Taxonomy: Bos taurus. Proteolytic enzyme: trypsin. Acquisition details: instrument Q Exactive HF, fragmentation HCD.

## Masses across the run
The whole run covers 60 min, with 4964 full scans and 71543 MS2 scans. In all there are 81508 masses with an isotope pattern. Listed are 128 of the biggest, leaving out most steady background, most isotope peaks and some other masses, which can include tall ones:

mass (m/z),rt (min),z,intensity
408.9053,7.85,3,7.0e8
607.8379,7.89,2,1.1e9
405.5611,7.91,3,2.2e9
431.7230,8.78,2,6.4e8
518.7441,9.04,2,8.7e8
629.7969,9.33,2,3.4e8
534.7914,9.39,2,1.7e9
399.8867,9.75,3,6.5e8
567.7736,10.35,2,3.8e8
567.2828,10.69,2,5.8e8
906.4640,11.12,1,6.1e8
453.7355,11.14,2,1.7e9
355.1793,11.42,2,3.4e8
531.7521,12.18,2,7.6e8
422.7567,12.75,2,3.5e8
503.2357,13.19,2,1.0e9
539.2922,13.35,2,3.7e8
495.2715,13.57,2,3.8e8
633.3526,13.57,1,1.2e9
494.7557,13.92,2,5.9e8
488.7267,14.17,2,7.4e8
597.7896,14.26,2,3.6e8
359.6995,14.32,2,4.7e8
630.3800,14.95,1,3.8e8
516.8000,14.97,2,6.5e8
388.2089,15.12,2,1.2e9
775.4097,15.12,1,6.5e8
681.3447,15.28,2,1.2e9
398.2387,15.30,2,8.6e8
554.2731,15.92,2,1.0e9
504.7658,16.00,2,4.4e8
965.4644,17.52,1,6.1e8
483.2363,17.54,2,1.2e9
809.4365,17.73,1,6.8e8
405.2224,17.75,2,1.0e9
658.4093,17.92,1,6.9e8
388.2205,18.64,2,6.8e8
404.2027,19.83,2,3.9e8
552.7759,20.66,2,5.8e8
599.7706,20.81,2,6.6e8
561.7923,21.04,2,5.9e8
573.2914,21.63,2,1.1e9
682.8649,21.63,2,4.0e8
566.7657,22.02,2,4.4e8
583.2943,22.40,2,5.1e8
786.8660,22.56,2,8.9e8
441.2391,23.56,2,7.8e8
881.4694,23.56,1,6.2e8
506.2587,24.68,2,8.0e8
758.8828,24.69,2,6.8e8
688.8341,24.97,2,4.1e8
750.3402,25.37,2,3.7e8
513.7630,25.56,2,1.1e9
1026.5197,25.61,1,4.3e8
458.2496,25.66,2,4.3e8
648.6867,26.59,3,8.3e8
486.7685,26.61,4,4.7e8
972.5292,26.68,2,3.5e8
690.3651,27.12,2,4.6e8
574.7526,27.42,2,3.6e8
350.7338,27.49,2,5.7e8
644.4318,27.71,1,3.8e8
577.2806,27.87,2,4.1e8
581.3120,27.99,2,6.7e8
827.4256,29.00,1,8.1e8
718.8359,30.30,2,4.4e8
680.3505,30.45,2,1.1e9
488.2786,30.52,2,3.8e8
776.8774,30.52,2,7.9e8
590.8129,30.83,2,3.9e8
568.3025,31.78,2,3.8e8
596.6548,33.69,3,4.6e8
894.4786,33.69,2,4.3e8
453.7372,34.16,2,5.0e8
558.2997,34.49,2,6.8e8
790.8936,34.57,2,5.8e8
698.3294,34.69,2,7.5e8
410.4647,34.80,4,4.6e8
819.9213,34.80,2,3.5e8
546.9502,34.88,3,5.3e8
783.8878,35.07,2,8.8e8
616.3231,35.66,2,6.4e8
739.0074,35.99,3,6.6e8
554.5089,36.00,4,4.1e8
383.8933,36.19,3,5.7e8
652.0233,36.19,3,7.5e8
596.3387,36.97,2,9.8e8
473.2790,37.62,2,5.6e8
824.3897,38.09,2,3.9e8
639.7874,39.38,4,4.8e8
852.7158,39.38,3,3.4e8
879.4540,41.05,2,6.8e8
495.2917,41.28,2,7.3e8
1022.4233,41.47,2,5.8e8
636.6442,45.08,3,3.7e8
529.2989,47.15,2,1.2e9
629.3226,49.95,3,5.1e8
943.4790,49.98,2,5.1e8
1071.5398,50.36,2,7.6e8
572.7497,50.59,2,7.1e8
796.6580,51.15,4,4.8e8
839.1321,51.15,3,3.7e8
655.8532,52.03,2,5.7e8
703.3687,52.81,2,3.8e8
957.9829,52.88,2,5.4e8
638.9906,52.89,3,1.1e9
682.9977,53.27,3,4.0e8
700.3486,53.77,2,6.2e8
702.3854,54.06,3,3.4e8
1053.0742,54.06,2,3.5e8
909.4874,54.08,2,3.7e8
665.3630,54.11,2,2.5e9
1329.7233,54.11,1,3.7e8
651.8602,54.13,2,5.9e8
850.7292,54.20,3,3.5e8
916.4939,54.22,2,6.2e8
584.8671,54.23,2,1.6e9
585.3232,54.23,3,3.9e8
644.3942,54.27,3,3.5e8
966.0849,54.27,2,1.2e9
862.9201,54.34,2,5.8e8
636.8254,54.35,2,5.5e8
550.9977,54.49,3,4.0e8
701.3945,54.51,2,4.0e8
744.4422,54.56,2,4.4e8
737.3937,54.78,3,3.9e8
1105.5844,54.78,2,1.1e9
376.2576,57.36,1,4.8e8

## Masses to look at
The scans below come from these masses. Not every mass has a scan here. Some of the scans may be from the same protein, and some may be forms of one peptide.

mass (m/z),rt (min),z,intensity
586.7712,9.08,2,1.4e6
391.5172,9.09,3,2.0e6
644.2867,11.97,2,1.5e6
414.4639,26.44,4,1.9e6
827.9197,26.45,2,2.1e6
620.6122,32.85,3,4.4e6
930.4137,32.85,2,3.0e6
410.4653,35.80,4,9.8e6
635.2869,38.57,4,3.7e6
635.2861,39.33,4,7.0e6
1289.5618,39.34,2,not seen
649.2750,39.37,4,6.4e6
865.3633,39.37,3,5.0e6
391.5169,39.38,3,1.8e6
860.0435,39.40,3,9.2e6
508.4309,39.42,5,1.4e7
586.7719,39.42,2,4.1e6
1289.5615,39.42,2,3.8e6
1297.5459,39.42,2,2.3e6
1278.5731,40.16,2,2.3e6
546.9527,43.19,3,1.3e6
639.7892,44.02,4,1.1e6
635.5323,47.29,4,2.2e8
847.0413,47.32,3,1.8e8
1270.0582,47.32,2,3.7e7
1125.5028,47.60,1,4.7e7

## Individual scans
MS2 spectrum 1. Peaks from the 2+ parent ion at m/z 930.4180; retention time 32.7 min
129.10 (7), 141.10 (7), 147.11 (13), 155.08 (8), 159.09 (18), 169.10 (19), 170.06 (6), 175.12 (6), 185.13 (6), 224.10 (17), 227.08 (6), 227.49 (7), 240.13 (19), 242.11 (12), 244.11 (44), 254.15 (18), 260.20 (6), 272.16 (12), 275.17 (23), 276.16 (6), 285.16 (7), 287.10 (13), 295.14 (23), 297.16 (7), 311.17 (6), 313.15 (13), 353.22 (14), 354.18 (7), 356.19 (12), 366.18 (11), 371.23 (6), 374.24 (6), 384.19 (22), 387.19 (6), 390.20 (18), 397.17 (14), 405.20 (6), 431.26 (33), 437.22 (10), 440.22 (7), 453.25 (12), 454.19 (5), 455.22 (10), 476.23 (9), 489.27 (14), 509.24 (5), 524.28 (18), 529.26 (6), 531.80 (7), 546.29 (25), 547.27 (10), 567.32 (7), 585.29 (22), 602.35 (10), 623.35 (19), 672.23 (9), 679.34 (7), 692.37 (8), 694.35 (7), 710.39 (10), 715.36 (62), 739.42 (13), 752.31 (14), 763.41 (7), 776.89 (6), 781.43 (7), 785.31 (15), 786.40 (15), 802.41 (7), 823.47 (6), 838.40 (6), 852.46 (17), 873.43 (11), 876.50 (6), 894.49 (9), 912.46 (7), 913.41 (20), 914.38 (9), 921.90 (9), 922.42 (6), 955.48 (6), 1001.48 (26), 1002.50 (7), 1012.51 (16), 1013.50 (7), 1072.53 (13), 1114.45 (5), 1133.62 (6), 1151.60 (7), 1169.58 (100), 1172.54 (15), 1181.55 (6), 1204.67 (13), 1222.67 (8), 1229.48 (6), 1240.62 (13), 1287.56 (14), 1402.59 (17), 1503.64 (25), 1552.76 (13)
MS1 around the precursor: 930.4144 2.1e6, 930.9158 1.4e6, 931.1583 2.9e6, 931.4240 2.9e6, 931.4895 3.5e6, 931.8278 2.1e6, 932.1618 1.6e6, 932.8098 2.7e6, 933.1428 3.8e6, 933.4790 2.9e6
Proposed peptide: WGITDDC(+57.02)GSEHLVDGAK
Reliability: almost certain
Source protein: Carbonic anhydrase 1 (CA1, Q1LZA1)
Annotation:
y1-H2O 129.10
y1 147.11
Imm-W 159.09
b2 244.11
internal-GIT-H2O 254.15
internal-GIT 272.16
y3 275.17
internal-GITD 387.19
y4 390.20
y5 489.27
y6 602.35
y7 739.42
p-NH3²⁺ 921.90
y9 955.48
y10 1012.51
y11 1172.54
y12 1287.56
y13 1402.59
y14 1503.64

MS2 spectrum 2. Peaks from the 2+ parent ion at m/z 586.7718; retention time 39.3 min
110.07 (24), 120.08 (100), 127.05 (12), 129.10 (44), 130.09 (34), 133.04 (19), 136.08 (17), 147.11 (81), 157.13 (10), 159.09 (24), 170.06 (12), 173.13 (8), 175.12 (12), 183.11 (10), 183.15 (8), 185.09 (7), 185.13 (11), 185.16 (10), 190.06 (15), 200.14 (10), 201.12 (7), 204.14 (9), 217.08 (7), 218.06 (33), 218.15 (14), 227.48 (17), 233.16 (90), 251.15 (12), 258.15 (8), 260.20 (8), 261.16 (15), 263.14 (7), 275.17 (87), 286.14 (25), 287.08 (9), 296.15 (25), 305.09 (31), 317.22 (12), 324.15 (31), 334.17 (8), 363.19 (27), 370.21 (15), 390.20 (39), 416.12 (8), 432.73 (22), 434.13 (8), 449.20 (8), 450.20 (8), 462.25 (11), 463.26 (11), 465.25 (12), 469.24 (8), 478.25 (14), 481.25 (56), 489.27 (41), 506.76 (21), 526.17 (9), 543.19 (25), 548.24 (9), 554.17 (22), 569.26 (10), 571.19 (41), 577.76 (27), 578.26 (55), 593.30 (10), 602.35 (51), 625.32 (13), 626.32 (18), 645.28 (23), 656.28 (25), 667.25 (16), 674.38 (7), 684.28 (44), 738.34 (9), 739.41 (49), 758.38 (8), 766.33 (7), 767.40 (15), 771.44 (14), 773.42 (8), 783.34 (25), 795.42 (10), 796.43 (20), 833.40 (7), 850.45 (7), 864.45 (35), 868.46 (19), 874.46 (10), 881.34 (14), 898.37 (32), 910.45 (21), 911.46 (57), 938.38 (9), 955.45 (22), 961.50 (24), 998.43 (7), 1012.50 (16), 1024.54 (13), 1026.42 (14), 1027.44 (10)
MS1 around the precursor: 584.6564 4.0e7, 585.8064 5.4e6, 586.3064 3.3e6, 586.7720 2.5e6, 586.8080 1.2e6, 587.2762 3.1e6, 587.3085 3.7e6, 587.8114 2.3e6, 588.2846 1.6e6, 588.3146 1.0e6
Against scan 1, the neutral mass is about 687.29 Da lighter. Shared peaks include that scan's y1, y3, y4, y5, y6, y7 and y10.
Proposed peptide: C(+57.02)GSEHLVDGAK
Reliability: almost certain
Source protein: Carbonic anhydrase 1 (CA1, Q1LZA1)
Annotation:
Imm-H 110.07
y1-H2O 129.10
y1-NH3 130.09
a1 133.04
y1 147.11
a2 190.06
y2-H2O 200.14
y2-NH3 201.12
internal-SE 217.08
b2 218.06
y2 218.15
internal-HL 251.15
y3-NH3 258.15
y3 275.17
b3-H2O 287.08
b3 305.09
y7²⁺ 370.21
y4 390.20
b4-H2O 416.12
b4 434.13
internal-HLVD 465.25
y9-H2O²⁺ 469.24
y9²⁺ 478.25
y5 489.27
y10²⁺ 506.76
a5 543.19
b5 571.19
p-H2O²⁺ 577.76
p-NH3²⁺ 578.26
y6 602.35
a6 656.28
b6 684.28
y7 739.41
b7 783.34
y8-H2O 850.45
y8 868.46
b8 898.37
a10 998.43
y10 1012.50
b10 1026.42

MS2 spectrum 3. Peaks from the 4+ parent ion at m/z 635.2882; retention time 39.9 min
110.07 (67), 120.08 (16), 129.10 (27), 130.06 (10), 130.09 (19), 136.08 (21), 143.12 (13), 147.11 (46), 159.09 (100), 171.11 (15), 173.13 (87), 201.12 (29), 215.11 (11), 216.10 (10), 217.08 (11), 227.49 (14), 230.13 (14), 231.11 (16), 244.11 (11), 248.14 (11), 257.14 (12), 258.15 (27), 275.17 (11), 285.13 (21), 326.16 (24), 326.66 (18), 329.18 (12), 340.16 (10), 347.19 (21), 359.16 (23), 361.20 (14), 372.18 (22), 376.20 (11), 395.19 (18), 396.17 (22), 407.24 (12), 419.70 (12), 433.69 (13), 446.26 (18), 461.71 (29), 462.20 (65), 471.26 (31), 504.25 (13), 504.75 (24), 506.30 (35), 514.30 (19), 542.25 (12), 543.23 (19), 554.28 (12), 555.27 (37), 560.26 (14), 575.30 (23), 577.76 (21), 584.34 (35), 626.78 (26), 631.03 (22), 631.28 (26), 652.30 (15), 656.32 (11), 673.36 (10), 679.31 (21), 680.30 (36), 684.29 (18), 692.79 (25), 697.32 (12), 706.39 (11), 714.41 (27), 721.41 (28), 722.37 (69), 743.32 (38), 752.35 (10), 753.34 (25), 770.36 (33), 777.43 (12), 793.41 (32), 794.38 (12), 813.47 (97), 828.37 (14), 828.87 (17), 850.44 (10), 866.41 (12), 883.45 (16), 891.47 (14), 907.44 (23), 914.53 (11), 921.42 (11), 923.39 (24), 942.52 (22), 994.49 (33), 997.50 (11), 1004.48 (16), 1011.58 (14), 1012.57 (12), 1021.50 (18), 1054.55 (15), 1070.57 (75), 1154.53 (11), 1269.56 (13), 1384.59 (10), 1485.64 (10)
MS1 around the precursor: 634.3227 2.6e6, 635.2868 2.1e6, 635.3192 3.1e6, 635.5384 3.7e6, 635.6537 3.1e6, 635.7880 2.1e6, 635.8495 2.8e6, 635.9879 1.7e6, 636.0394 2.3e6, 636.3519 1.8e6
Proposed peptide: QFHFHWGITDDC(+57.02)GSEHLVD(-18.01)GAK
Reliability: highly likely
Source protein: Carbonic anhydrase 1 (CA1, Q1LZA1)
Annotation:
Imm-H 110.07
Imm-F 120.08
y1-H2O 129.10
y1-NH3 130.09
internal-GI-CO 143.12
y1 147.11
Imm-W 159.09
internal-GI 171.11
y2-NH3 201.12
internal-WG 244.11
a2 248.14
internal-FH-CO 257.14
y3-NH3 258.15
y3 275.17
internal-FH 285.13
b5-H2O²⁺ 340.16
y7²⁺ 361.20
y4 372.18
b3-H2O 395.19
b3-NH3 396.17
b6-NH3²⁺ 433.69
b7-H2O²⁺ 461.71
b11³⁺ 462.20
y5 471.26
b4-H2O 542.25
b4-NH3 543.23
b4 560.26
y11²⁺ 577.76
y6 584.34
b10-NH3²⁺ 626.78
p-NH3⁴⁺ 631.03
p-NH3⁴⁺ 13C 631.28
b5-H2O 679.31
b5-NH3 680.30
b11-NH3²⁺ 684.29
y13²⁺ 692.79
b5 697.32
y7 721.41
y14²⁺ 743.32
y16²⁺ 828.37
y16²⁺ 13C 828.87
y8 850.44
y17²⁺ 921.42
b7-NH3 923.39
y10 994.49
b9 1154.53
b10 1269.56
b11 1384.59
y14 1485.64

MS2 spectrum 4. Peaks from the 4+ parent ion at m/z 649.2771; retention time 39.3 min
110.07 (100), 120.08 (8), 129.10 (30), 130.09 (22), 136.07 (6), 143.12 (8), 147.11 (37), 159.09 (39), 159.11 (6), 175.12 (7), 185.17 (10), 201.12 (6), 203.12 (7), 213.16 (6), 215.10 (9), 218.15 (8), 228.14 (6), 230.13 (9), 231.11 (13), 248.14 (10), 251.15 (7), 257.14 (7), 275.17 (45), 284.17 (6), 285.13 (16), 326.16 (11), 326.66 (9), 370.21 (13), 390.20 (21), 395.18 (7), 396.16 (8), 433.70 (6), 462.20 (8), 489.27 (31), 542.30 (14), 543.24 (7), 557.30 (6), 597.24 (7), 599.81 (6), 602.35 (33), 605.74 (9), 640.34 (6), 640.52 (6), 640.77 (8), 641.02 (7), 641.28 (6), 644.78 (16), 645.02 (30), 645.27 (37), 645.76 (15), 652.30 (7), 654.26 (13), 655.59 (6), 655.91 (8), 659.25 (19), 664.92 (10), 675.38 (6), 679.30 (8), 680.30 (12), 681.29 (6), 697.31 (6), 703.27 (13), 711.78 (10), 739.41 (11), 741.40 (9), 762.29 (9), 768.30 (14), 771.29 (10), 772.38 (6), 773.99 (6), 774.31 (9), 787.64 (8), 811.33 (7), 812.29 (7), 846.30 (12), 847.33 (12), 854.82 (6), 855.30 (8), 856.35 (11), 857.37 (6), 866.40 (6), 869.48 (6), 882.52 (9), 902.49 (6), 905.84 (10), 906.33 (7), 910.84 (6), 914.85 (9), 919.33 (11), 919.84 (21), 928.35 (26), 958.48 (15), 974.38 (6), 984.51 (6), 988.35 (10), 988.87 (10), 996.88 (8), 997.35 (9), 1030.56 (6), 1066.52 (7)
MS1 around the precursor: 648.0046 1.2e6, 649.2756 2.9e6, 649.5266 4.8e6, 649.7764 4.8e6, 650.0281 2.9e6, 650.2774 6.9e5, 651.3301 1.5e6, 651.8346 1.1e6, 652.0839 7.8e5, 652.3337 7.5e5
Relative to scan 3, this peptide measures about 55.96 Da heavier. The peaks in common include that scan's y1 and y3. Moved by the same mass, divided by the ion's charge: that scan's y14²⁺ to 771.29, y16²⁺ to 856.35.
Proposed peptide: QFHFHWGITDDC(+57.02)GSEHLVDGAK and a calcium ion in place of two protons (+37.947 Da), position not fixed by the fragments
Reliability: highly likely
Source protein: Carbonic anhydrase 1 (CA1, Q1LZA1)
Annotation:
Imm-H 110.07
Imm-F 120.08
y1-H2O 129.10
y1-NH3 130.09
y1 147.11
Imm-W 159.09
y2-NH3 201.12
internal-VD 215.10
y2 218.15
a2 248.14
internal-FH-CO 257.14
y3 275.17
internal-FH 285.13
y7²⁺ 370.21
y4 390.20
b3-H2O 395.18
b3-NH3 396.16
b7-NH3²⁺ 462.20
y5 489.27
b4-NH3 543.24
y6 602.35
p-H2O⁴⁺ 644.78
p-NH3⁴⁺ 645.02
b10-H2O²⁺ 645.27
b10-NH3²⁺ 645.76
b10²⁺ 654.26
b16³⁺ 664.92
b5-H2O 679.30
b5-NH3 680.30
b11-NH3²⁺ 703.27
b11²⁺ 711.78
y7 739.41
y14-H2O²⁺ 762.29
y14²⁺ 771.29
y16-H2O²⁺ 847.33
b14-H2O²⁺ 854.82
b14-NH3²⁺ 855.30
y16²⁺ 856.35
b15-H2O²⁺ 919.33
b15-NH3²⁺ 919.84
b15²⁺ 928.35
b16-NH3²⁺ 988.35
b16²⁺ 996.88

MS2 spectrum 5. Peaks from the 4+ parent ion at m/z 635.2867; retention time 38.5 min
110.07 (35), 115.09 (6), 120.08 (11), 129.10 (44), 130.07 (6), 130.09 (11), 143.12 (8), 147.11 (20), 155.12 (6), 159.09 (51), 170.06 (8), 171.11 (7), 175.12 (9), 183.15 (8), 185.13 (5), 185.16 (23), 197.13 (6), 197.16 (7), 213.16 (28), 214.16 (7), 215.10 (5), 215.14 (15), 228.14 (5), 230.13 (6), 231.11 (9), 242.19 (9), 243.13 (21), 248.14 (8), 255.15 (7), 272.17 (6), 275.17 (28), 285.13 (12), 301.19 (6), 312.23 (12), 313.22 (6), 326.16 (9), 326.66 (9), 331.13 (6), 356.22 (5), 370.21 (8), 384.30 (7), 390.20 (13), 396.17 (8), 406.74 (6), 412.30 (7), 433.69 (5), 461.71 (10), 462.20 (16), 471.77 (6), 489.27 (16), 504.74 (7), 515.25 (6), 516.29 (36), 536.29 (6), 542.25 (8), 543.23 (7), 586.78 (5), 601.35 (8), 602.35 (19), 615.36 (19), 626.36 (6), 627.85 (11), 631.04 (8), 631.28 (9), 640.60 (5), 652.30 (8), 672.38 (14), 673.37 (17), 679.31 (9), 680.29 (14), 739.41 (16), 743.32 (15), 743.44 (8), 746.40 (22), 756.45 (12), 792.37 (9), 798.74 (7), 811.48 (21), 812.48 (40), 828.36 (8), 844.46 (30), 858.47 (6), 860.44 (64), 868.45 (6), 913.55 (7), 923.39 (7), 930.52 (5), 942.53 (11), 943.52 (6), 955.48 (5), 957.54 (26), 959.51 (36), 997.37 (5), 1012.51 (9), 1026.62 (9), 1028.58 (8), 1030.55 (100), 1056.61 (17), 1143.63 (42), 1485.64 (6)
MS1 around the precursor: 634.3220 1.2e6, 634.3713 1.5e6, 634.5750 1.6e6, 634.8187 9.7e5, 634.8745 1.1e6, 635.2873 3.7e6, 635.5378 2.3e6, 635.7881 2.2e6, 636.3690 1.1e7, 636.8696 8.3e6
Proposed peptide: QFHFHWGITD(-18.01)DC(+57.02)GSEHLVDGAK
Reliability: less likely
Alternatives: QFHFHWGITDD(-18.01)C(+57.02)GSEHLVDGAK - less likely; QFHFHWGIT(-18.01)DDC(+57.02)GSEHLVDGAK - less likely
These differ only in where the modification sits.
Source protein: Carbonic anhydrase 1 (CA1, Q1LZA1)
Annotation for the first candidate:
Imm-H 110.07
Imm-F 120.08
y1-H2O 129.10
y1-NH3 130.09
y1 147.11
Imm-W 159.09
a2 248.14
y3 275.17
y7²⁺ 370.21
y4 390.20
b3-NH3 396.17
b6-NH3²⁺ 433.69
b7-H2O²⁺ 461.71
y13³⁺ 462.20
y5 489.27
b4-H2O 542.25
b4-NH3 543.23
y11²⁺ 586.78
y6 602.35
p-NH3⁴⁺ 631.04
b5-H2O 679.31
b5-NH3 680.29
y7 739.41
y14²⁺ 743.32
y16²⁺ 828.36
y8 868.45
b7-NH3 923.39
y9 955.48
y10 1012.51
y14 1485.64

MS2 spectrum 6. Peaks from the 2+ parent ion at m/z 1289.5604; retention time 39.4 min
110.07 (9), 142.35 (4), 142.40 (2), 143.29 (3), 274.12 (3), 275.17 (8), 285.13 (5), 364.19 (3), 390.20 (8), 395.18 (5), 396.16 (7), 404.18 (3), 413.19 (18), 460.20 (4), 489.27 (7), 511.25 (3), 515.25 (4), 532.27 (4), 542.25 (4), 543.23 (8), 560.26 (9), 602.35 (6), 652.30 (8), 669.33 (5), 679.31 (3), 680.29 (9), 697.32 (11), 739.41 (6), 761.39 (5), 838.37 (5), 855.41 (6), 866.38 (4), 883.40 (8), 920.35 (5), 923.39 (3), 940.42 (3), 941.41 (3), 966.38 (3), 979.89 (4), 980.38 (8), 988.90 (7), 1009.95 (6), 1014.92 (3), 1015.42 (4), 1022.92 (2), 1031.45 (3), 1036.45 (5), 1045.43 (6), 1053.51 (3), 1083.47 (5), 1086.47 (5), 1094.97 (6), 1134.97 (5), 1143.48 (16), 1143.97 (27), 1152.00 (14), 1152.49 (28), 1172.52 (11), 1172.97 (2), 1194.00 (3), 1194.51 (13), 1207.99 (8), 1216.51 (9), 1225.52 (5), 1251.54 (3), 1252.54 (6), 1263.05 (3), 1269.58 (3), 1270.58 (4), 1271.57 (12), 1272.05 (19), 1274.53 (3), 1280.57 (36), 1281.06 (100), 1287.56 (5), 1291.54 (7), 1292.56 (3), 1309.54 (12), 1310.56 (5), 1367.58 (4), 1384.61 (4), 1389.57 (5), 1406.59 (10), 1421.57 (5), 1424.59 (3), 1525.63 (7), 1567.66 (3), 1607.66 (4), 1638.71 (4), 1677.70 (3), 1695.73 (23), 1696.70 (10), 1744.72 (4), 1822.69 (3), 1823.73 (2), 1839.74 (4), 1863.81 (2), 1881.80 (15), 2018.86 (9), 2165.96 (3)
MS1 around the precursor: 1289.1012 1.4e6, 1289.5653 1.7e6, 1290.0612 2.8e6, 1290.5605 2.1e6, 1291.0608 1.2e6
Compared with scan 4, this peptide measures about 15.97 Da lighter. Recurring here: that scan's y3, y4, y5, y6 and y7. Moved by the same mass, divided by the ion's charge: that scan's b15²⁺ to 920.35, b16²⁺ to 988.90.
Proposed peptide: QFHFHWGITDDC(+57.02)GSEHLVDGAK plus a sodium ion in place of a proton (+21.982 Da), site not determined
Reliability: highly likely
Source protein: Carbonic anhydrase 1 (CA1, Q1LZA1)
Annotation:
Imm-H 110.07
y3 275.17
internal-FH 285.13
y4 390.20
b3-H2O 395.18
b3-NH3 396.16
b3 413.19
y5 489.27
a4 532.27
b4-H2O 542.25
b4-NH3 543.23
b4 560.26
y6 602.35
a5 669.33
b5-H2O 679.31
b5-NH3 680.29
b5 697.32
y7 739.41
a6 855.41
b6-NH3 866.38
b6 883.40
b15²⁺ 920.35
b7-NH3 923.39
b7 940.42
y17²⁺ 941.41
b16-H2O²⁺ 979.89
b16-NH3²⁺ 980.38
b16²⁺ 988.90
y18²⁺ 1009.95
b17-H2O²⁺ 1036.45
b17²⁺ 1045.43
b8 1053.51
y19²⁺ 1083.47
b18-NH3²⁺ 1086.47
b18²⁺ 1094.97
b19-H2O²⁺ 1143.48
b19-NH3²⁺ 1143.97
y20²⁺ 1152.00
b19²⁺ 1152.49
y11 1194.51
b21-NH3²⁺ 1207.99
b21²⁺ 1216.51
y21²⁺ 1225.52
b10-NH3 1252.54
b10 1269.58
b10 13C 1270.58
p-H2O²⁺ 1280.57
p-NH3²⁺ 1281.06
y12-H2O 1291.54
y12 1309.54
b11-NH3 1367.58
b11 1384.61
y13 1424.59
y14 1525.63
y15 1638.71
y16-H2O 1677.70
y16 1695.73
b15-NH3 1822.69
b15 1839.74
y17-H2O 1863.81
y17 1881.80
y18 2018.86
y19 2165.96

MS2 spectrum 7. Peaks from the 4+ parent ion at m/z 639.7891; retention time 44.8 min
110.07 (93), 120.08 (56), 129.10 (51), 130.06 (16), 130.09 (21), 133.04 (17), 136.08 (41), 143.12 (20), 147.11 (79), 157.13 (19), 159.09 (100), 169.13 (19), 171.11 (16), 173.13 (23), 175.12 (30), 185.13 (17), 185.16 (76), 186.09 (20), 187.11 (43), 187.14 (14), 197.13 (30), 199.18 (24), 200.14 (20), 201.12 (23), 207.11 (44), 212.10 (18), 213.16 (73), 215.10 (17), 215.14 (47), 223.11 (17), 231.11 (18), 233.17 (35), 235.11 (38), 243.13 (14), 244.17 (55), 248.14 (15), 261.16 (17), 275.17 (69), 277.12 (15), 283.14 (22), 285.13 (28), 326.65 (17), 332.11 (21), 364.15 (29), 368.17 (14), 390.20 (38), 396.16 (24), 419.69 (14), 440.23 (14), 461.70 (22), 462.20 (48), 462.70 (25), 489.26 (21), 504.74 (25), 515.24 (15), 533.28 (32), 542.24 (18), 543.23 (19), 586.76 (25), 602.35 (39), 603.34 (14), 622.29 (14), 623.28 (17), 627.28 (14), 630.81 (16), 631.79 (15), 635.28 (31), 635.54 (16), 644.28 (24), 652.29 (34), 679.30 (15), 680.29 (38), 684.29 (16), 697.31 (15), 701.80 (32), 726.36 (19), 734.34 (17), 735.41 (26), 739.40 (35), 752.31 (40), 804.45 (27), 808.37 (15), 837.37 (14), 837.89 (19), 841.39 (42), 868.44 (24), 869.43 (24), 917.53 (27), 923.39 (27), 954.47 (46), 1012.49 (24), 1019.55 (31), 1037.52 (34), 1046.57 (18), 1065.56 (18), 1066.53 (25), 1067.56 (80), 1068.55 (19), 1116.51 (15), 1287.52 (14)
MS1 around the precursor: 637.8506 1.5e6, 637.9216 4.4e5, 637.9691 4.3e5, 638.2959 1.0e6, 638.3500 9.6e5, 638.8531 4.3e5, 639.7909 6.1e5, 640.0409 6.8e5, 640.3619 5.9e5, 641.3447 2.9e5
Against scan 3, this peptide measures about 18.00 Da heavier. Recurring here: that scan's b5, b11³⁺, y1 and y3. Moved by the same mass: scan 3's y4 to 390.20, y5 to 489.26, y6 to 602.35, y7 to 739.40, y8 to 868.44.
Proposed peptide: QFHFHWGITDDC(+57.02)GSEHLVDGAK
Reliability: almost certain
Source protein: Carbonic anhydrase 1 (CA1, Q1LZA1)
Annotation:
Imm-H 110.07
Imm-F 120.08
y1-H2O 129.10
y1-NH3 130.09
Imm-C(cam) 133.04
y1 147.11
Imm-W 159.09
y2-H2O 200.14
y2-NH3 201.12
a2 248.14
y3 275.17
internal-TDD 332.11
y4 390.20
b3-NH3 396.16
b7-H2O²⁺ 461.70
b11³⁺ 462.20
y5 489.26
b4-H2O 542.24
b4-NH3 543.23
y11²⁺ 586.76
y6 602.35
p-H2O⁴⁺ 635.28
p-NH3⁴⁺ 635.54
y12²⁺ 644.28
b5-H2O 679.30
b5-NH3 680.29
b11-NH3²⁺ 684.29
b5 697.31
y13²⁺ 701.80
y7 739.40
y14²⁺ 752.31
y16²⁺ 837.37
y8 868.44
b7-NH3 923.39
y10 1012.49
Probably mixed in: IVLLDSSLEYK, charge 2, m/z 640.36; its peaks: b2 213.16, y6 726.36, y7 841.39, y8 954.47, y9 1067.56

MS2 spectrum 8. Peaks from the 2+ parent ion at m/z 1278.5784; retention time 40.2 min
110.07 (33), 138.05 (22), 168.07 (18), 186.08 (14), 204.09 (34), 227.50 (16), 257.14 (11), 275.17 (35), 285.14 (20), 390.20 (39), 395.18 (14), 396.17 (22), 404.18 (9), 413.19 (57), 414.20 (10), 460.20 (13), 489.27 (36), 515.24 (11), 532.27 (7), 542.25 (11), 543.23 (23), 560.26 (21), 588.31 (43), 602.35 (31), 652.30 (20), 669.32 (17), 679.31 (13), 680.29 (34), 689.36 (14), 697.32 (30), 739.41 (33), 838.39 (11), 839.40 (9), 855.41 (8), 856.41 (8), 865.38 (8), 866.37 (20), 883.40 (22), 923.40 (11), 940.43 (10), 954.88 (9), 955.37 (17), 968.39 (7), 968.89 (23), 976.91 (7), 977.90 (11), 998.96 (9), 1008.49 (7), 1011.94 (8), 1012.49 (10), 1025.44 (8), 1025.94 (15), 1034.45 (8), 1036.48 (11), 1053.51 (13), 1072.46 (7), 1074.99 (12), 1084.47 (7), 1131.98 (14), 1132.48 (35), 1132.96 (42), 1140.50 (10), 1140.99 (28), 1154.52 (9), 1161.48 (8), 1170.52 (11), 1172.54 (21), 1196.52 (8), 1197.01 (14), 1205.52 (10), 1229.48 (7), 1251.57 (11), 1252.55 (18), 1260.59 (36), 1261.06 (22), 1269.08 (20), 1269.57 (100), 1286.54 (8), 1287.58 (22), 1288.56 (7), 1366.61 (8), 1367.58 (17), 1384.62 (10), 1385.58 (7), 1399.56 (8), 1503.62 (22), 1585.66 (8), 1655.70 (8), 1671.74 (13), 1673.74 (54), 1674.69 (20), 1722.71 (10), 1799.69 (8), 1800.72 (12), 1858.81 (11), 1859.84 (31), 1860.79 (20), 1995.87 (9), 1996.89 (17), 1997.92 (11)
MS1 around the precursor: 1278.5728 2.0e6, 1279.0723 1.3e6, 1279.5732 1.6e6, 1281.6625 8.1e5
The same neutral mass as scan 7, at another charge, but 5 min earlier. Shared peaks include that scan's b5, y3, y4, y5, y6, y7 and y10.
Proposed peptide: QFHFHWGITDDC(+57.02)GSEHLVDGAK
Reliability: almost certain
Source protein: Carbonic anhydrase 1 (CA1, Q1LZA1)
Annotation:
Imm-H 110.07
y3 275.17
internal-FH 285.14
y4 390.20
b3-H2O 395.18
b3-NH3 396.17
b3 413.19
y5 489.27
a4 532.27
b4-H2O 542.25
b4-NH3 543.23
b4 560.26
y6 602.35
b5-H2O 679.31
b5-NH3 680.29
b5 697.32
y7 739.41
b6-H2O 865.38
b6-NH3 866.37
b6 883.40
b7-NH3 923.40
b7 940.43
b16-H2O²⁺ 968.89
b16²⁺ 977.90
y18²⁺ 998.96
y10 1012.49
b17-H2O²⁺ 1025.44
b17-NH3²⁺ 1025.94
b17²⁺ 1034.45
b8-NH3 1036.48
b8 1053.51
y19²⁺ 1072.46
b18-H2O²⁺ 1074.99
y20-H2O²⁺ 1131.98
b19-H2O²⁺ 1132.48
b19-NH3²⁺ 1132.96
y20²⁺ 1140.99
y11-H2O 1154.52
b20-NH3²⁺ 1161.48
y11 1172.54
b21-H2O²⁺ 1196.52
b21-NH3²⁺ 1197.01
b21²⁺ 1205.52
b10-H2O 1251.57
b10-NH3 1252.55
b10 1269.57
y12 1287.58
b11-H2O 1366.61
b11-NH3 1367.58
b11 1384.62
y13-NH3 1385.58
y14 1503.62
y16 1673.74
b15-H2O 1799.69
b15-NH3 1800.72
y17 1859.84
y18 1996.89

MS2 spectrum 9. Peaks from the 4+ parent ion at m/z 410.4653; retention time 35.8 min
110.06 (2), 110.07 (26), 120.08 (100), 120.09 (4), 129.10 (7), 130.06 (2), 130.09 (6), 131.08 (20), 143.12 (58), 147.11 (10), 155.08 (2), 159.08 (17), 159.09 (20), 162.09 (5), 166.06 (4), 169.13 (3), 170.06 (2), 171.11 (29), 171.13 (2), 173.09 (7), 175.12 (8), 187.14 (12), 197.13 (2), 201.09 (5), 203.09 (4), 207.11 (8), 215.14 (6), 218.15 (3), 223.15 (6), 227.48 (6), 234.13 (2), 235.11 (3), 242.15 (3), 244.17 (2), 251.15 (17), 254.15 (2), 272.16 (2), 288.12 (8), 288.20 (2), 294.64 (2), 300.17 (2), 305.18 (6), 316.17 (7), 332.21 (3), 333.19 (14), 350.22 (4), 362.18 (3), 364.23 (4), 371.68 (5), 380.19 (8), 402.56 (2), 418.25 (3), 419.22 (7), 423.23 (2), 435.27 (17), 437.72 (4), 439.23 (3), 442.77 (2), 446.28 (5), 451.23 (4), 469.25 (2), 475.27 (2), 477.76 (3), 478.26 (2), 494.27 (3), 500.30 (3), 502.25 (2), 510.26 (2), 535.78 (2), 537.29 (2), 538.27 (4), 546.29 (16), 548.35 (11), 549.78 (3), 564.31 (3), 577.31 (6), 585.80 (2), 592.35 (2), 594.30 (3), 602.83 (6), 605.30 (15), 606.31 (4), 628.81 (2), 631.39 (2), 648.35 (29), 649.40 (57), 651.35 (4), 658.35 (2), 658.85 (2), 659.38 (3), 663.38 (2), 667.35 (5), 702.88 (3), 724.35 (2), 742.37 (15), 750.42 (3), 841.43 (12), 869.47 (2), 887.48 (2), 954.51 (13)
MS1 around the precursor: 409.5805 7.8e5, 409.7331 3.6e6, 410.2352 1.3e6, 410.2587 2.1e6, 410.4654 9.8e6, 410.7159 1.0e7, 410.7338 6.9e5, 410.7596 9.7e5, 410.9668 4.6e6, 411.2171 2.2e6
Proposed peptide: FSAELHLVHWNSAK
Reliability: almost certain
Source protein: Carbonic anhydrase 1 (CA1, Q1LZA1)
Annotation:
Imm-H 110.07
Imm-F 120.08
y1-H2O 129.10
y1-NH3 130.09
y1 147.11
Imm-W 159.09
a2 207.11
y2 218.15
b2 235.11
internal-SAE 288.12
y5-NH3²⁺ 294.64
y3 305.18
internal-ELH-H2O 362.18
internal-LHL 364.23
y6²⁺ 371.68
internal-ELH 380.19
y4 419.22
y8-NH3²⁺ 469.25
y8²⁺ 477.76
y9-H2O²⁺ 537.29
y9²⁺ 546.29
y10²⁺ 602.83
y5 605.30
y11-H2O²⁺ 658.35
y11-NH3²⁺ 658.85
y11²⁺ 667.35
y12²⁺ 702.88
y6-H2O 724.35
y6 742.37
y7 841.43
y8 954.51
Probably mixed in: AVAMLWK, charge 2, m/z 409.73; its peaks: b2 171.11, b3 242.15, y2 333.19, y3 446.28, y4 577.31, y5 648.35

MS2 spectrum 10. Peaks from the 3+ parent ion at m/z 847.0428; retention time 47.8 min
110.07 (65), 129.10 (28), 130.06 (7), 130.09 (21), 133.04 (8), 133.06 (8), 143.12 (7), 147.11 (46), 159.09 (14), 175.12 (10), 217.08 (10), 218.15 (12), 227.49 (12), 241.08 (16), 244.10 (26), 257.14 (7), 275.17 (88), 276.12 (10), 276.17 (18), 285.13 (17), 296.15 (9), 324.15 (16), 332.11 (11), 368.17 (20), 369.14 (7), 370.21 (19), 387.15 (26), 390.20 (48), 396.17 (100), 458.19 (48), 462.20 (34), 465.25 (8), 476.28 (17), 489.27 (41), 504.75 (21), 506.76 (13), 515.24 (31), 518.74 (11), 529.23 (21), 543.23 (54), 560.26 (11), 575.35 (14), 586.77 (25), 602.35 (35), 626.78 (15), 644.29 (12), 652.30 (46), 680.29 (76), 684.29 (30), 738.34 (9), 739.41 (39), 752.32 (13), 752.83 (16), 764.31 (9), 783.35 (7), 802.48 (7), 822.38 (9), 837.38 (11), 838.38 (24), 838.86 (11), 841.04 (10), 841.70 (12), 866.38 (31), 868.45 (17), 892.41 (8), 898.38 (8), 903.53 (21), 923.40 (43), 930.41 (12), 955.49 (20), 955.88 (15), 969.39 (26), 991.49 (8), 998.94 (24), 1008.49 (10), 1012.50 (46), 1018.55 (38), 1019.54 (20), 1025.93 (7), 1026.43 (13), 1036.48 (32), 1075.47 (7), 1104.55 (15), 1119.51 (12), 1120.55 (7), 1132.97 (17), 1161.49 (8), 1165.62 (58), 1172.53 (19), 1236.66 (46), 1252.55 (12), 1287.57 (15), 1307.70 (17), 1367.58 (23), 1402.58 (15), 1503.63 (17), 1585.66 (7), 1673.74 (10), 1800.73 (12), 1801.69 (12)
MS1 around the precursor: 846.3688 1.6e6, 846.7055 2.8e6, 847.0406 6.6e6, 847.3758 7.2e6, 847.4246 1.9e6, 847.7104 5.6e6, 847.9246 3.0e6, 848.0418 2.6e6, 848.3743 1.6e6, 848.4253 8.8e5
Compared with scan 7, this peptide measures about 17.02 Da lighter. Shared peaks include that scan's y6, y7, y8, y10, y11²⁺, y12²⁺, y14²⁺ and y16²⁺. Shifted by that mass: scan 7's b5 to 680.29.
Proposed peptide: (-17.03)-QFHFHWGITDDC(+57.02)GSEHLVDGAK
Reliability: almost certain
Source protein: Carbonic anhydrase 1 (CA1, Q1LZA1)
Annotation:
Imm-H 110.07
y1-H2O 129.10
y1-NH3 130.09
Imm-C(cam) 133.04
y1 147.11
Imm-W 159.09
internal-TD 217.08
y2 218.15
internal-FH-CO 257.14
y3 275.17
internal-FH 285.13
internal-HW-CO 296.15
internal-HW 324.15
internal-TDD 332.11
a3 368.17
y7²⁺ 370.21
y4 390.20
b3 396.17
b7²⁺ 462.20
internal-HLVD 465.25
y5 489.27
y10²⁺ 506.76
a4 515.24
b8²⁺ 518.74
b4 543.23
b9-H2O²⁺ 560.26
y11²⁺ 586.77
y6 602.35
b10²⁺ 626.78
y12²⁺ 644.29
a5 652.30
b5 680.29
b11²⁺ 684.29
y7 739.41
y14²⁺ 752.32
y14²⁺ 13C 752.83
b12²⁺ 764.31
y16²⁺ 837.38
a6 838.38
p-H2O³⁺ 841.04
b6 866.38
y8 868.45
b7 923.40
y17²⁺ 930.41
y9 955.49
b16²⁺ 969.39
y18²⁺ 998.94
a8 1008.49
y10 1012.50
b17²⁺ 1025.93
b17²⁺ 13C 1026.43
b8 1036.48
b18²⁺ 1075.47
b9-H2O 1119.51
b19²⁺ 1132.97
b20²⁺ 1161.49
y11 1172.53
b10 1252.55
y12 1287.57
b11 1367.58
y13 1402.58
y14 1503.63
y16 1673.74
b15 1800.73

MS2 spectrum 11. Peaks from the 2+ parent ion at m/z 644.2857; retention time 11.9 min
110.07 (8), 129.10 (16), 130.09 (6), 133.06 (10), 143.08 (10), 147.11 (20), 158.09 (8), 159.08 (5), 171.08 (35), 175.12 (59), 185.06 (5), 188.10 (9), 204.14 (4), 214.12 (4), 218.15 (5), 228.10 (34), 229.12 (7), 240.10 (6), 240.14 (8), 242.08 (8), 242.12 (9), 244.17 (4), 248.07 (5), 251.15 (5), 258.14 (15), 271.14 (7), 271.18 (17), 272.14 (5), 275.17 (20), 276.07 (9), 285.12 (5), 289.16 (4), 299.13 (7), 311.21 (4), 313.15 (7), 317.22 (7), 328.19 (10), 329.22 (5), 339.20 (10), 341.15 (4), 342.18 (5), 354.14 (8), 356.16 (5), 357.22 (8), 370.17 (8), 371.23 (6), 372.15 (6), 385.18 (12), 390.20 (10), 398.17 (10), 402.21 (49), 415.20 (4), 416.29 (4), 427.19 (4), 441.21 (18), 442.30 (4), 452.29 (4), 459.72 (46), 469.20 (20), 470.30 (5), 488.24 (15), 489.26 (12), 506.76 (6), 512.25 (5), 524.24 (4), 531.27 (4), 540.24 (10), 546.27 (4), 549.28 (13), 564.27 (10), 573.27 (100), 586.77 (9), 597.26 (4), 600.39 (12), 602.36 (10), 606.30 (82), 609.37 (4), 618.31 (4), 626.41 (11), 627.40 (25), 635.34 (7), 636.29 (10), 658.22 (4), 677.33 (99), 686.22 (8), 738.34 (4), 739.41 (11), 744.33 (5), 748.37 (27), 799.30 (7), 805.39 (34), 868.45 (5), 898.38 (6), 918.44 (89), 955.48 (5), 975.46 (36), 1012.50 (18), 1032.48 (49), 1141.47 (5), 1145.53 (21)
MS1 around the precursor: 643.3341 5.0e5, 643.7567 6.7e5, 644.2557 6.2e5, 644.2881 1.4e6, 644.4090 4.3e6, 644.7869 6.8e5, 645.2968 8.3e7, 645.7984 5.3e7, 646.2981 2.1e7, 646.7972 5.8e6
Against scan 2, the neutral mass is about 115.03 Da heavier. The peaks in common include scan 2's y3, y4, y5, y6, y7, y8, y10 and y10²⁺. Shifted by that mass: that scan's b5 to 686.22 (b6 here), b6 to 799.30 (b7 here), b7 to 898.38 (b8 here), b10 to 1141.47 (b11 here).
Proposed peptide: DC(+57.02)GSEHLVDGAK
Reliability: highly likely
Source protein: Carbonic anhydrase 1 (CA1, Q1LZA1)
Annotation:
Imm-H 110.07
y1-H2O 129.10
y1-NH3 130.09
y1 147.11
y2 218.15
a2 248.07
y3-NH3 258.14
y3 275.17
b2 276.07
y4 390.20
y5 489.26
y10²⁺ 506.76
y11²⁺ 586.77
y6 602.36
a6 658.22
b6 686.22
y7 739.41
b7 799.30
y8 868.45
b8 898.38
y9 955.48
y10 1012.50
b11 1141.47

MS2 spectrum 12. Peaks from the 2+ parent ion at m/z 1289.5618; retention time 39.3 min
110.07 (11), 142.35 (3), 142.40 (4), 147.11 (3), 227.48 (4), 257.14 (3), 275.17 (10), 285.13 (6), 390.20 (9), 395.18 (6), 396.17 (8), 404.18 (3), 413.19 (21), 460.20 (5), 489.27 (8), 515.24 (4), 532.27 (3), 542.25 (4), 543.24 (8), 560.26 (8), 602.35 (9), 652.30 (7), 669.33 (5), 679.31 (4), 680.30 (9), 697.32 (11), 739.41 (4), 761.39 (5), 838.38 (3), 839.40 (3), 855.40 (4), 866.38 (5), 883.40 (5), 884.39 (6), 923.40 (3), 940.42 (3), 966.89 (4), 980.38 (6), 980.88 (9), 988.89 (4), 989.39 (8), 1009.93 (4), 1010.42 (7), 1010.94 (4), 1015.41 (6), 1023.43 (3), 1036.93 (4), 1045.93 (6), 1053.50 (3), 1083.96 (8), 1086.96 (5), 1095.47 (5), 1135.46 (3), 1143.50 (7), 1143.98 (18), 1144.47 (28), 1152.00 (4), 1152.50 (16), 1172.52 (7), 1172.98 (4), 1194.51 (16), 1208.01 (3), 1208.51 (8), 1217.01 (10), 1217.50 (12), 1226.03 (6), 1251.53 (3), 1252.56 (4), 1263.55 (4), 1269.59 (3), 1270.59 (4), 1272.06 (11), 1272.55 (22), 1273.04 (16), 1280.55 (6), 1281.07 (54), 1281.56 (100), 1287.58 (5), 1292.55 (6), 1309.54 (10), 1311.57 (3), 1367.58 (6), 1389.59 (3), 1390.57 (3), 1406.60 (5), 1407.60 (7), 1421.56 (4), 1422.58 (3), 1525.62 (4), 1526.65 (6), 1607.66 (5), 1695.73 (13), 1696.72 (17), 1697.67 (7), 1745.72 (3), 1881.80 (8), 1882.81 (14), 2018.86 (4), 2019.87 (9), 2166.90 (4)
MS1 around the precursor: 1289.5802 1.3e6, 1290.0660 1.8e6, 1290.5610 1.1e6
Same precursor as scan 6 and at about the same time. The peaks in common include scan 6's y11, y12, y14, y16, y17, y18, y18²⁺ and y20²⁺.
Proposed peptide: QFHFHWGITDDC(+57.02)GSEHLVDGAK and a sodium ion in place of a proton (+21.982 Da), position not fixed by the fragments
Reliability: highly likely
Source protein: Carbonic anhydrase 1 (CA1, Q1LZA1)
Annotation:
Imm-H 110.07
y1 147.11
internal-FH-CO 257.14
y3 275.17
internal-FH 285.13
y4 390.20
b3-H2O 395.18
b3-NH3 396.17
b3 413.19
y5 489.27
a4 532.27
b4-H2O 542.25
b4-NH3 543.24
b4 560.26
y6 602.35
a5 669.33
b5-H2O 679.31
b5-NH3 680.30
b5 697.32
y7 739.41
a6 855.40
b6-NH3 866.38
b6 883.40
b7-NH3 923.40
b7 940.42
b16-NH3²⁺ 980.38
b16-NH3²⁺ 13C 980.88
b16²⁺ 988.89
b16²⁺ 13C 989.39
y18²⁺ 1009.93
y18²⁺ 13C 1010.42
b17-NH3²⁺ 1036.93
b8 1053.50
y20-NH3²⁺ 1143.50
b19-NH3²⁺ 1143.98
b19-NH3²⁺ 13C 1144.47
y20²⁺ 1152.00
y11 1194.51
b21-NH3²⁺ 1208.01
b21-NH3²⁺ 13C 1208.51
y21-NH3²⁺ 1217.01
b10-NH3 1252.56
b10 1269.59
b10 13C 1270.59
p-H2O²⁺ 1280.55
y12 1309.54
b11-NH3 1367.58
y14 1525.62
b12-H2O 1526.65
y16 1695.73
y16 13C 1696.72
y17 1881.80
y17 13C 1882.81
y18 2018.86
y18 13C 2019.87

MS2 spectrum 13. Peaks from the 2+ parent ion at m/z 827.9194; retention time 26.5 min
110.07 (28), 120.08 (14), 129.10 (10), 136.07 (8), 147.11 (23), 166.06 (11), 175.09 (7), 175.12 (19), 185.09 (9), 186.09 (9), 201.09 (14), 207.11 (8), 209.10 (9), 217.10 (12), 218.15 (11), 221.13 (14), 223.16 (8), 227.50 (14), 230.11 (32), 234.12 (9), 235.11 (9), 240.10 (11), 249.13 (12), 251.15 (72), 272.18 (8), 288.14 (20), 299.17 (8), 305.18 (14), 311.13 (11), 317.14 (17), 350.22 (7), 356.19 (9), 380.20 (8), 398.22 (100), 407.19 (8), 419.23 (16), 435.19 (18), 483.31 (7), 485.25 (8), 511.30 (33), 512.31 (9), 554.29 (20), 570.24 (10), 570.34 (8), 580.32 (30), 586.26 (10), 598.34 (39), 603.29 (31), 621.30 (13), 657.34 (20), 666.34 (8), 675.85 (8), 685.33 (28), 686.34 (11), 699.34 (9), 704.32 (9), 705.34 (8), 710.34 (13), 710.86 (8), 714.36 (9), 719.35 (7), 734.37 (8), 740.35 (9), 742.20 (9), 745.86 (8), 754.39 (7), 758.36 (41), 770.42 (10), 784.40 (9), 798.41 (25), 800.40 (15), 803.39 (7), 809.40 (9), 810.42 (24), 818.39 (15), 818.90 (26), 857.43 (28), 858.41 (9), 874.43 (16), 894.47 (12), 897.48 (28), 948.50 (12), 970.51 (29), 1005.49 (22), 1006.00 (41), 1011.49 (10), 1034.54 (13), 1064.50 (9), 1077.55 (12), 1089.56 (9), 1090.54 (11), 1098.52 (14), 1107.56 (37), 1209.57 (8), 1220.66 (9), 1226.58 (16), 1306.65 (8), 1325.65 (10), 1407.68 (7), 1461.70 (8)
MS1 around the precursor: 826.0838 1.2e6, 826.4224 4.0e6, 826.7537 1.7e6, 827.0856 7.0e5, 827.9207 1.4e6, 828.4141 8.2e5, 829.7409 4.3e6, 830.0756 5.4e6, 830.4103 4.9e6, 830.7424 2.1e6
Compared with scan 9, this peptide measures about 15.99 Da heavier. The peaks in common include scan 9's b2, y1, y2, y3 and y4. Shifted by that mass, divided by the ion's charge: that scan's y5 to 621.30, y6 to 758.36, y7 to 857.43, y8 to 970.51, y9²⁺ to 554.29.
Proposed peptide: FSAELHLVHW(+15.99)NSAK
Reliability: highly likely
Source protein: Carbonic anhydrase 1 (CA1, Q1LZA1)
Annotation:
Imm-H 110.07
Imm-F 120.08
y1-H2O 129.10
y1 147.11
a2 207.11
b2-H2O 217.10
y2 218.15
b2 235.11
b3-H2O 288.14
y3 305.18
internal-HLV 350.22
a4 407.19
y4 419.23
b4 435.19
y9²⁺ 554.29
y5-H2O 603.29
y5 621.30
a6 657.34
y11-H2O²⁺ 666.34
b6 685.33
b12-H2O²⁺ 710.34
b12²⁺ 719.35
y6-H2O 740.35
b13-H2O²⁺ 745.86
y13²⁺ 754.39
y6 758.36
a7 770.42
b7 798.41
y7 857.43
b8 897.48
y8 970.51
b9 1034.54
y9-H2O 1089.56
y9-NH3 1090.54
y9 1107.56
y10 1220.66

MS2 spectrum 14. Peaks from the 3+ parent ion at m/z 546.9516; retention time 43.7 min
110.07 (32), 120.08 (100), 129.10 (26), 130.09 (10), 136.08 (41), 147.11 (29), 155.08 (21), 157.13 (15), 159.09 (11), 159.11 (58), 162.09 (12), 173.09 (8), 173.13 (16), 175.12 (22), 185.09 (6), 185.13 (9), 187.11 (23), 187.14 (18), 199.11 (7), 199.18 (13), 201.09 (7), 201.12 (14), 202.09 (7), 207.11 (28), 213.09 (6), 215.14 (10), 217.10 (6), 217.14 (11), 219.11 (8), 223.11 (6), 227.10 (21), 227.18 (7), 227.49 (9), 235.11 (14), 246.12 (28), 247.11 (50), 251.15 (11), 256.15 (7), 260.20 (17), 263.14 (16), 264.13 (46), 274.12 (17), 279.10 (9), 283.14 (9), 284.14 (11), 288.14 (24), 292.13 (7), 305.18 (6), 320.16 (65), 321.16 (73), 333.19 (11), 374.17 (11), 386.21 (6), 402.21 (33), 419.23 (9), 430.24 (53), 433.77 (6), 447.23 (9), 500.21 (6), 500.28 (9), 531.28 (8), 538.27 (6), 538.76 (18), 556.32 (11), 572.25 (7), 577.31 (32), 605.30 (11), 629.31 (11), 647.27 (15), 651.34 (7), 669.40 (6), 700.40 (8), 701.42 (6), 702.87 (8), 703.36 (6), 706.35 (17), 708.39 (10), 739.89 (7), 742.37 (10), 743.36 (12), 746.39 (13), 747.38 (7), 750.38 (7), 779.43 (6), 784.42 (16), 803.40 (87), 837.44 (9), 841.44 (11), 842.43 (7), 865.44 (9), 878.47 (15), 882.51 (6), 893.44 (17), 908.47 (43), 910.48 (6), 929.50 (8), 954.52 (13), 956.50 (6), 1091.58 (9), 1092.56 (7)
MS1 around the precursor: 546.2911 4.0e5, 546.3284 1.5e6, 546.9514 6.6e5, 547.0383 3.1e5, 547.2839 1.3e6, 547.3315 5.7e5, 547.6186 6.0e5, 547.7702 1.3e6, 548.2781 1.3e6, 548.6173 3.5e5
The same neutral mass as scan 9, at another charge, but 8 min later. Recurring here: that scan's y1, y3, y4, y5, y6, y7, y8 and y12²⁺.
Proposed peptide: FSAELHLVHWNSAK
Reliability: almost certain
Source protein: Carbonic anhydrase 1 (CA1, Q1LZA1)
Annotation:
Imm-H 110.07
Imm-F 120.08
y1-H2O 129.10
y1-NH3 130.09
y1 147.11
Imm-W 159.09
y2-NH3 201.12
a2 207.11
b2-H2O 217.10
b2 235.11
b3-H2O 288.14
y3 305.18
y4 419.23
y5 605.30
y12²⁺ 702.87
y6 742.37
y13²⁺ 746.39
y7 841.44
y8 954.52
y9 1091.58

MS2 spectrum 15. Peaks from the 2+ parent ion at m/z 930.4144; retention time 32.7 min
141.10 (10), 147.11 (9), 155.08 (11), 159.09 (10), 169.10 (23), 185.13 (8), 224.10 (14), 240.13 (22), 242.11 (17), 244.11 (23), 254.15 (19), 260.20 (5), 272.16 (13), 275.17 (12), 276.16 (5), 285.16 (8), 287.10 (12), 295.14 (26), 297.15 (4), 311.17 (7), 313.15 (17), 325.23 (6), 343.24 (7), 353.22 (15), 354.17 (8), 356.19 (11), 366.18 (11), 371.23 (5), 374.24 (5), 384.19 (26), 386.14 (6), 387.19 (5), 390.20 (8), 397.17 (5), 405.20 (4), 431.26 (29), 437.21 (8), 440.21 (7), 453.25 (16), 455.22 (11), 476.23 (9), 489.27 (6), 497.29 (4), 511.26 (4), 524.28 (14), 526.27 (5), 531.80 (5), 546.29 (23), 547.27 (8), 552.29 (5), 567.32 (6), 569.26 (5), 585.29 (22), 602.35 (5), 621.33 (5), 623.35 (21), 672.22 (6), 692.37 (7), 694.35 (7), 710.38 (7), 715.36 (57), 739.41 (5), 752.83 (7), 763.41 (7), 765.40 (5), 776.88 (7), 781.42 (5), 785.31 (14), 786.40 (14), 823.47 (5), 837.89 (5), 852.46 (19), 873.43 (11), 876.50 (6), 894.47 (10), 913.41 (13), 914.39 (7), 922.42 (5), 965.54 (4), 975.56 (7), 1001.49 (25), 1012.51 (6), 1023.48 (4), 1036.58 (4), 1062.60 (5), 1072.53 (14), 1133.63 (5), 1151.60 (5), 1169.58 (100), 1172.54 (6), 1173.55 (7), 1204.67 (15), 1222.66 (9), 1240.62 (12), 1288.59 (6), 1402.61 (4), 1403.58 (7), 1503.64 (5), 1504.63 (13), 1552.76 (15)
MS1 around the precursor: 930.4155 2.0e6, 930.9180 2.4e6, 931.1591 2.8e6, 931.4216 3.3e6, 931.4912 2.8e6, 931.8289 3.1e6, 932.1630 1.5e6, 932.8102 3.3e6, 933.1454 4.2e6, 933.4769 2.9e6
The same precursor as scan 1 and at about the same time. Recurring here: scan 1's y4, y5, y6, y7, y10, y11, y13 and y14.
Proposed peptide: WGITDDC(+57.02)GSEHLVDGAK
Reliability: highly likely
Source protein: Carbonic anhydrase 1 (CA1, Q1LZA1)
Annotation:
y1 147.11
Imm-W 159.09
b2 244.11
y3 275.17
y4 390.20
y5 489.27
y6 602.35
y7 739.41
y10 1012.51
y11 1172.54
y11 13C 1173.55
y13 1402.61
y14 1503.64

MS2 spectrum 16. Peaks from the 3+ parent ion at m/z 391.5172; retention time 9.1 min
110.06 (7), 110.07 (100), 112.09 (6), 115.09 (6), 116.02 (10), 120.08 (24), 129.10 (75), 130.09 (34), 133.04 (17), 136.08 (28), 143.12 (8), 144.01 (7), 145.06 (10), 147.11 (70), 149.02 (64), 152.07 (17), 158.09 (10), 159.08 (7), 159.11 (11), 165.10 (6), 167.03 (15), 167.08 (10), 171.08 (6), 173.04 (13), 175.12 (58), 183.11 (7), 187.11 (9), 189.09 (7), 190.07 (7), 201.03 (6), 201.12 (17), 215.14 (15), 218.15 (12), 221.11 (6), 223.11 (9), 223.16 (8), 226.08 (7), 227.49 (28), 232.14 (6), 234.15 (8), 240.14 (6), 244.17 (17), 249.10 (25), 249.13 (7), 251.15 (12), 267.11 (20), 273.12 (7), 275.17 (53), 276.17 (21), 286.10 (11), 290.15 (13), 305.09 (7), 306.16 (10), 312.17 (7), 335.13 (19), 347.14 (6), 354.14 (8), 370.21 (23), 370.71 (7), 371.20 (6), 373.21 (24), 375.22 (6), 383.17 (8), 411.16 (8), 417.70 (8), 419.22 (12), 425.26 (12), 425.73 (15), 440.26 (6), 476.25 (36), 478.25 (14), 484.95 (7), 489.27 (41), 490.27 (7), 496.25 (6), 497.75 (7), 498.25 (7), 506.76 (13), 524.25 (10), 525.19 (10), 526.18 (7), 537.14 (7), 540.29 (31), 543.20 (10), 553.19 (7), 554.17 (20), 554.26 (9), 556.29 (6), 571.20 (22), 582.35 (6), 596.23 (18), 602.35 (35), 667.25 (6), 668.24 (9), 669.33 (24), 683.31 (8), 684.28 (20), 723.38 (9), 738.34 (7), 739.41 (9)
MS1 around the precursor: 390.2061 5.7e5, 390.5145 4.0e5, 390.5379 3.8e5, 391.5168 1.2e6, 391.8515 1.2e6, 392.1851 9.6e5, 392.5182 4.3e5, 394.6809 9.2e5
The same neutral mass as scan 2, in a different charge state, but 30 min earlier. The peaks in common include scan 2's y2, y3, y5, y6, y7, y7²⁺, y9²⁺ and y10²⁺.
Proposed peptide: C(+57.02)GSEHLVDGAK
Reliability: almost certain
Source protein: Carbonic anhydrase 1 (CA1, Q1LZA1)
Annotation:
Imm-H 110.07
y1-H2O 129.10
y1-NH3 130.09
a1 133.04
y1 147.11
a2 190.07
y2-NH3 201.12
y2 218.15
y3 275.17
b5²⁺ 286.10
b3 305.09
internal-SEH 354.14
y7²⁺ 370.21
b7-H2O²⁺ 383.17
internal-GSEH 411.16
y8-H2O²⁺ 425.73
y9²⁺ 478.25
y5 489.27
y10-H2O²⁺ 497.75
y10-NH3²⁺ 498.25
y10²⁺ 506.76
a5 543.20
b5-H2O 553.19
b5 571.20
y6 602.35
b6 684.28
y7 739.41

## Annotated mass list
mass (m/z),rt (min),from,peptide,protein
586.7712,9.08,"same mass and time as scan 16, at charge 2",C(+57.02)GSEHLVDGAK,CA1
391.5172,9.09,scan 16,C(+57.02)GSEHLVDGAK,CA1
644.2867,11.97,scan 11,DC(+57.02)GSEHLVDGAK,CA1
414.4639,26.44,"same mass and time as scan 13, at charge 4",FSAELHLVHW(+15.99)NSAK,CA1
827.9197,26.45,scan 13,FSAELHLVHW(+15.99)NSAK,CA1
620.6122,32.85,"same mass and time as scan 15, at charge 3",WGITDDC(+57.02)GSEHLVDGAK,CA1
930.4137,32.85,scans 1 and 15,WGITDDC(+57.02)GSEHLVDGAK,CA1
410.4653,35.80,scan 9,FSAELHLVHWNSAK,CA1
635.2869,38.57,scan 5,QFHFHWGITD(-18.01)DC(+57.02)GSEHLVDGAK (site uncertain),CA1
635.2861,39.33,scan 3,QFHFHWGITDDC(+57.02)GSEHLVD(-18.01)GAK,CA1
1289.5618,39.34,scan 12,QFHFHWGITDDC(+57.02)GSEHLVDGAK with a sodium ion in place of a proton (+21.982 Da) (unlocalised),CA1
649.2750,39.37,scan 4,"QFHFHWGITDDC(+57.02)GSEHLVDGAK and a calcium ion in place of two protons (+37.947 Da), position not fixed by the fragments",CA1
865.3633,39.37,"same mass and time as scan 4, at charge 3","QFHFHWGITDDC(+57.02)GSEHLVDGAK, carrying a calcium ion in place of two protons (+37.947 Da) at an undetermined site",CA1
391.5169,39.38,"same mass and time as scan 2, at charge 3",C(+57.02)GSEHLVDGAK,CA1
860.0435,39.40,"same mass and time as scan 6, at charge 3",QFHFHWGITDDC(+57.02)GSEHLVDGAK + a sodium ion in place of a proton (+21.982 Da) (site open),CA1
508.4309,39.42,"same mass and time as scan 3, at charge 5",QFHFHWGITDDC(+57.02)GSEHLVD(-18.01)GAK,CA1
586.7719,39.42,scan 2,C(+57.02)GSEHLVDGAK,CA1
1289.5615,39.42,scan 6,QFHFHWGITDDC(+57.02)GSEHLVDGAK with a sodium ion in place of a proton (+21.982 Da) (unlocalised),CA1
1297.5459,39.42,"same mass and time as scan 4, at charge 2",QFHFHWGITDDC(+57.02)GSEHLVDGAK + a calcium ion in place of two protons (+37.947 Da) (site open),CA1
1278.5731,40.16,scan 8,QFHFHWGITDDC(+57.02)GSEHLVDGAK,CA1
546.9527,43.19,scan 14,FSAELHLVHWNSAK,CA1
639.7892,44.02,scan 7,QFHFHWGITDDC(+57.02)GSEHLVDGAK,CA1
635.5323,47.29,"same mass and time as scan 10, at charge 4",(-17.03)-QFHFHWGITDDC(+57.02)GSEHLVDGAK,CA1
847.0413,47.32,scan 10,(-17.03)-QFHFHWGITDDC(+57.02)GSEHLVDGAK,CA1
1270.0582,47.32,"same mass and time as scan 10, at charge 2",(-17.03)-QFHFHWGITDDC(+57.02)GSEHLVDGAK,CA1
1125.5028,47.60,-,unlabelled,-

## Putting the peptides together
- Scans 1, 2, 3, 4, 5, 6, 7, 8, 9, 10, 11, 12, 13, 14, 15 and 16: 5 peptides of Carbonic anhydrase 1 (CA1, Q1LZA1). These scans cover residues 93-128 of its 261 residues.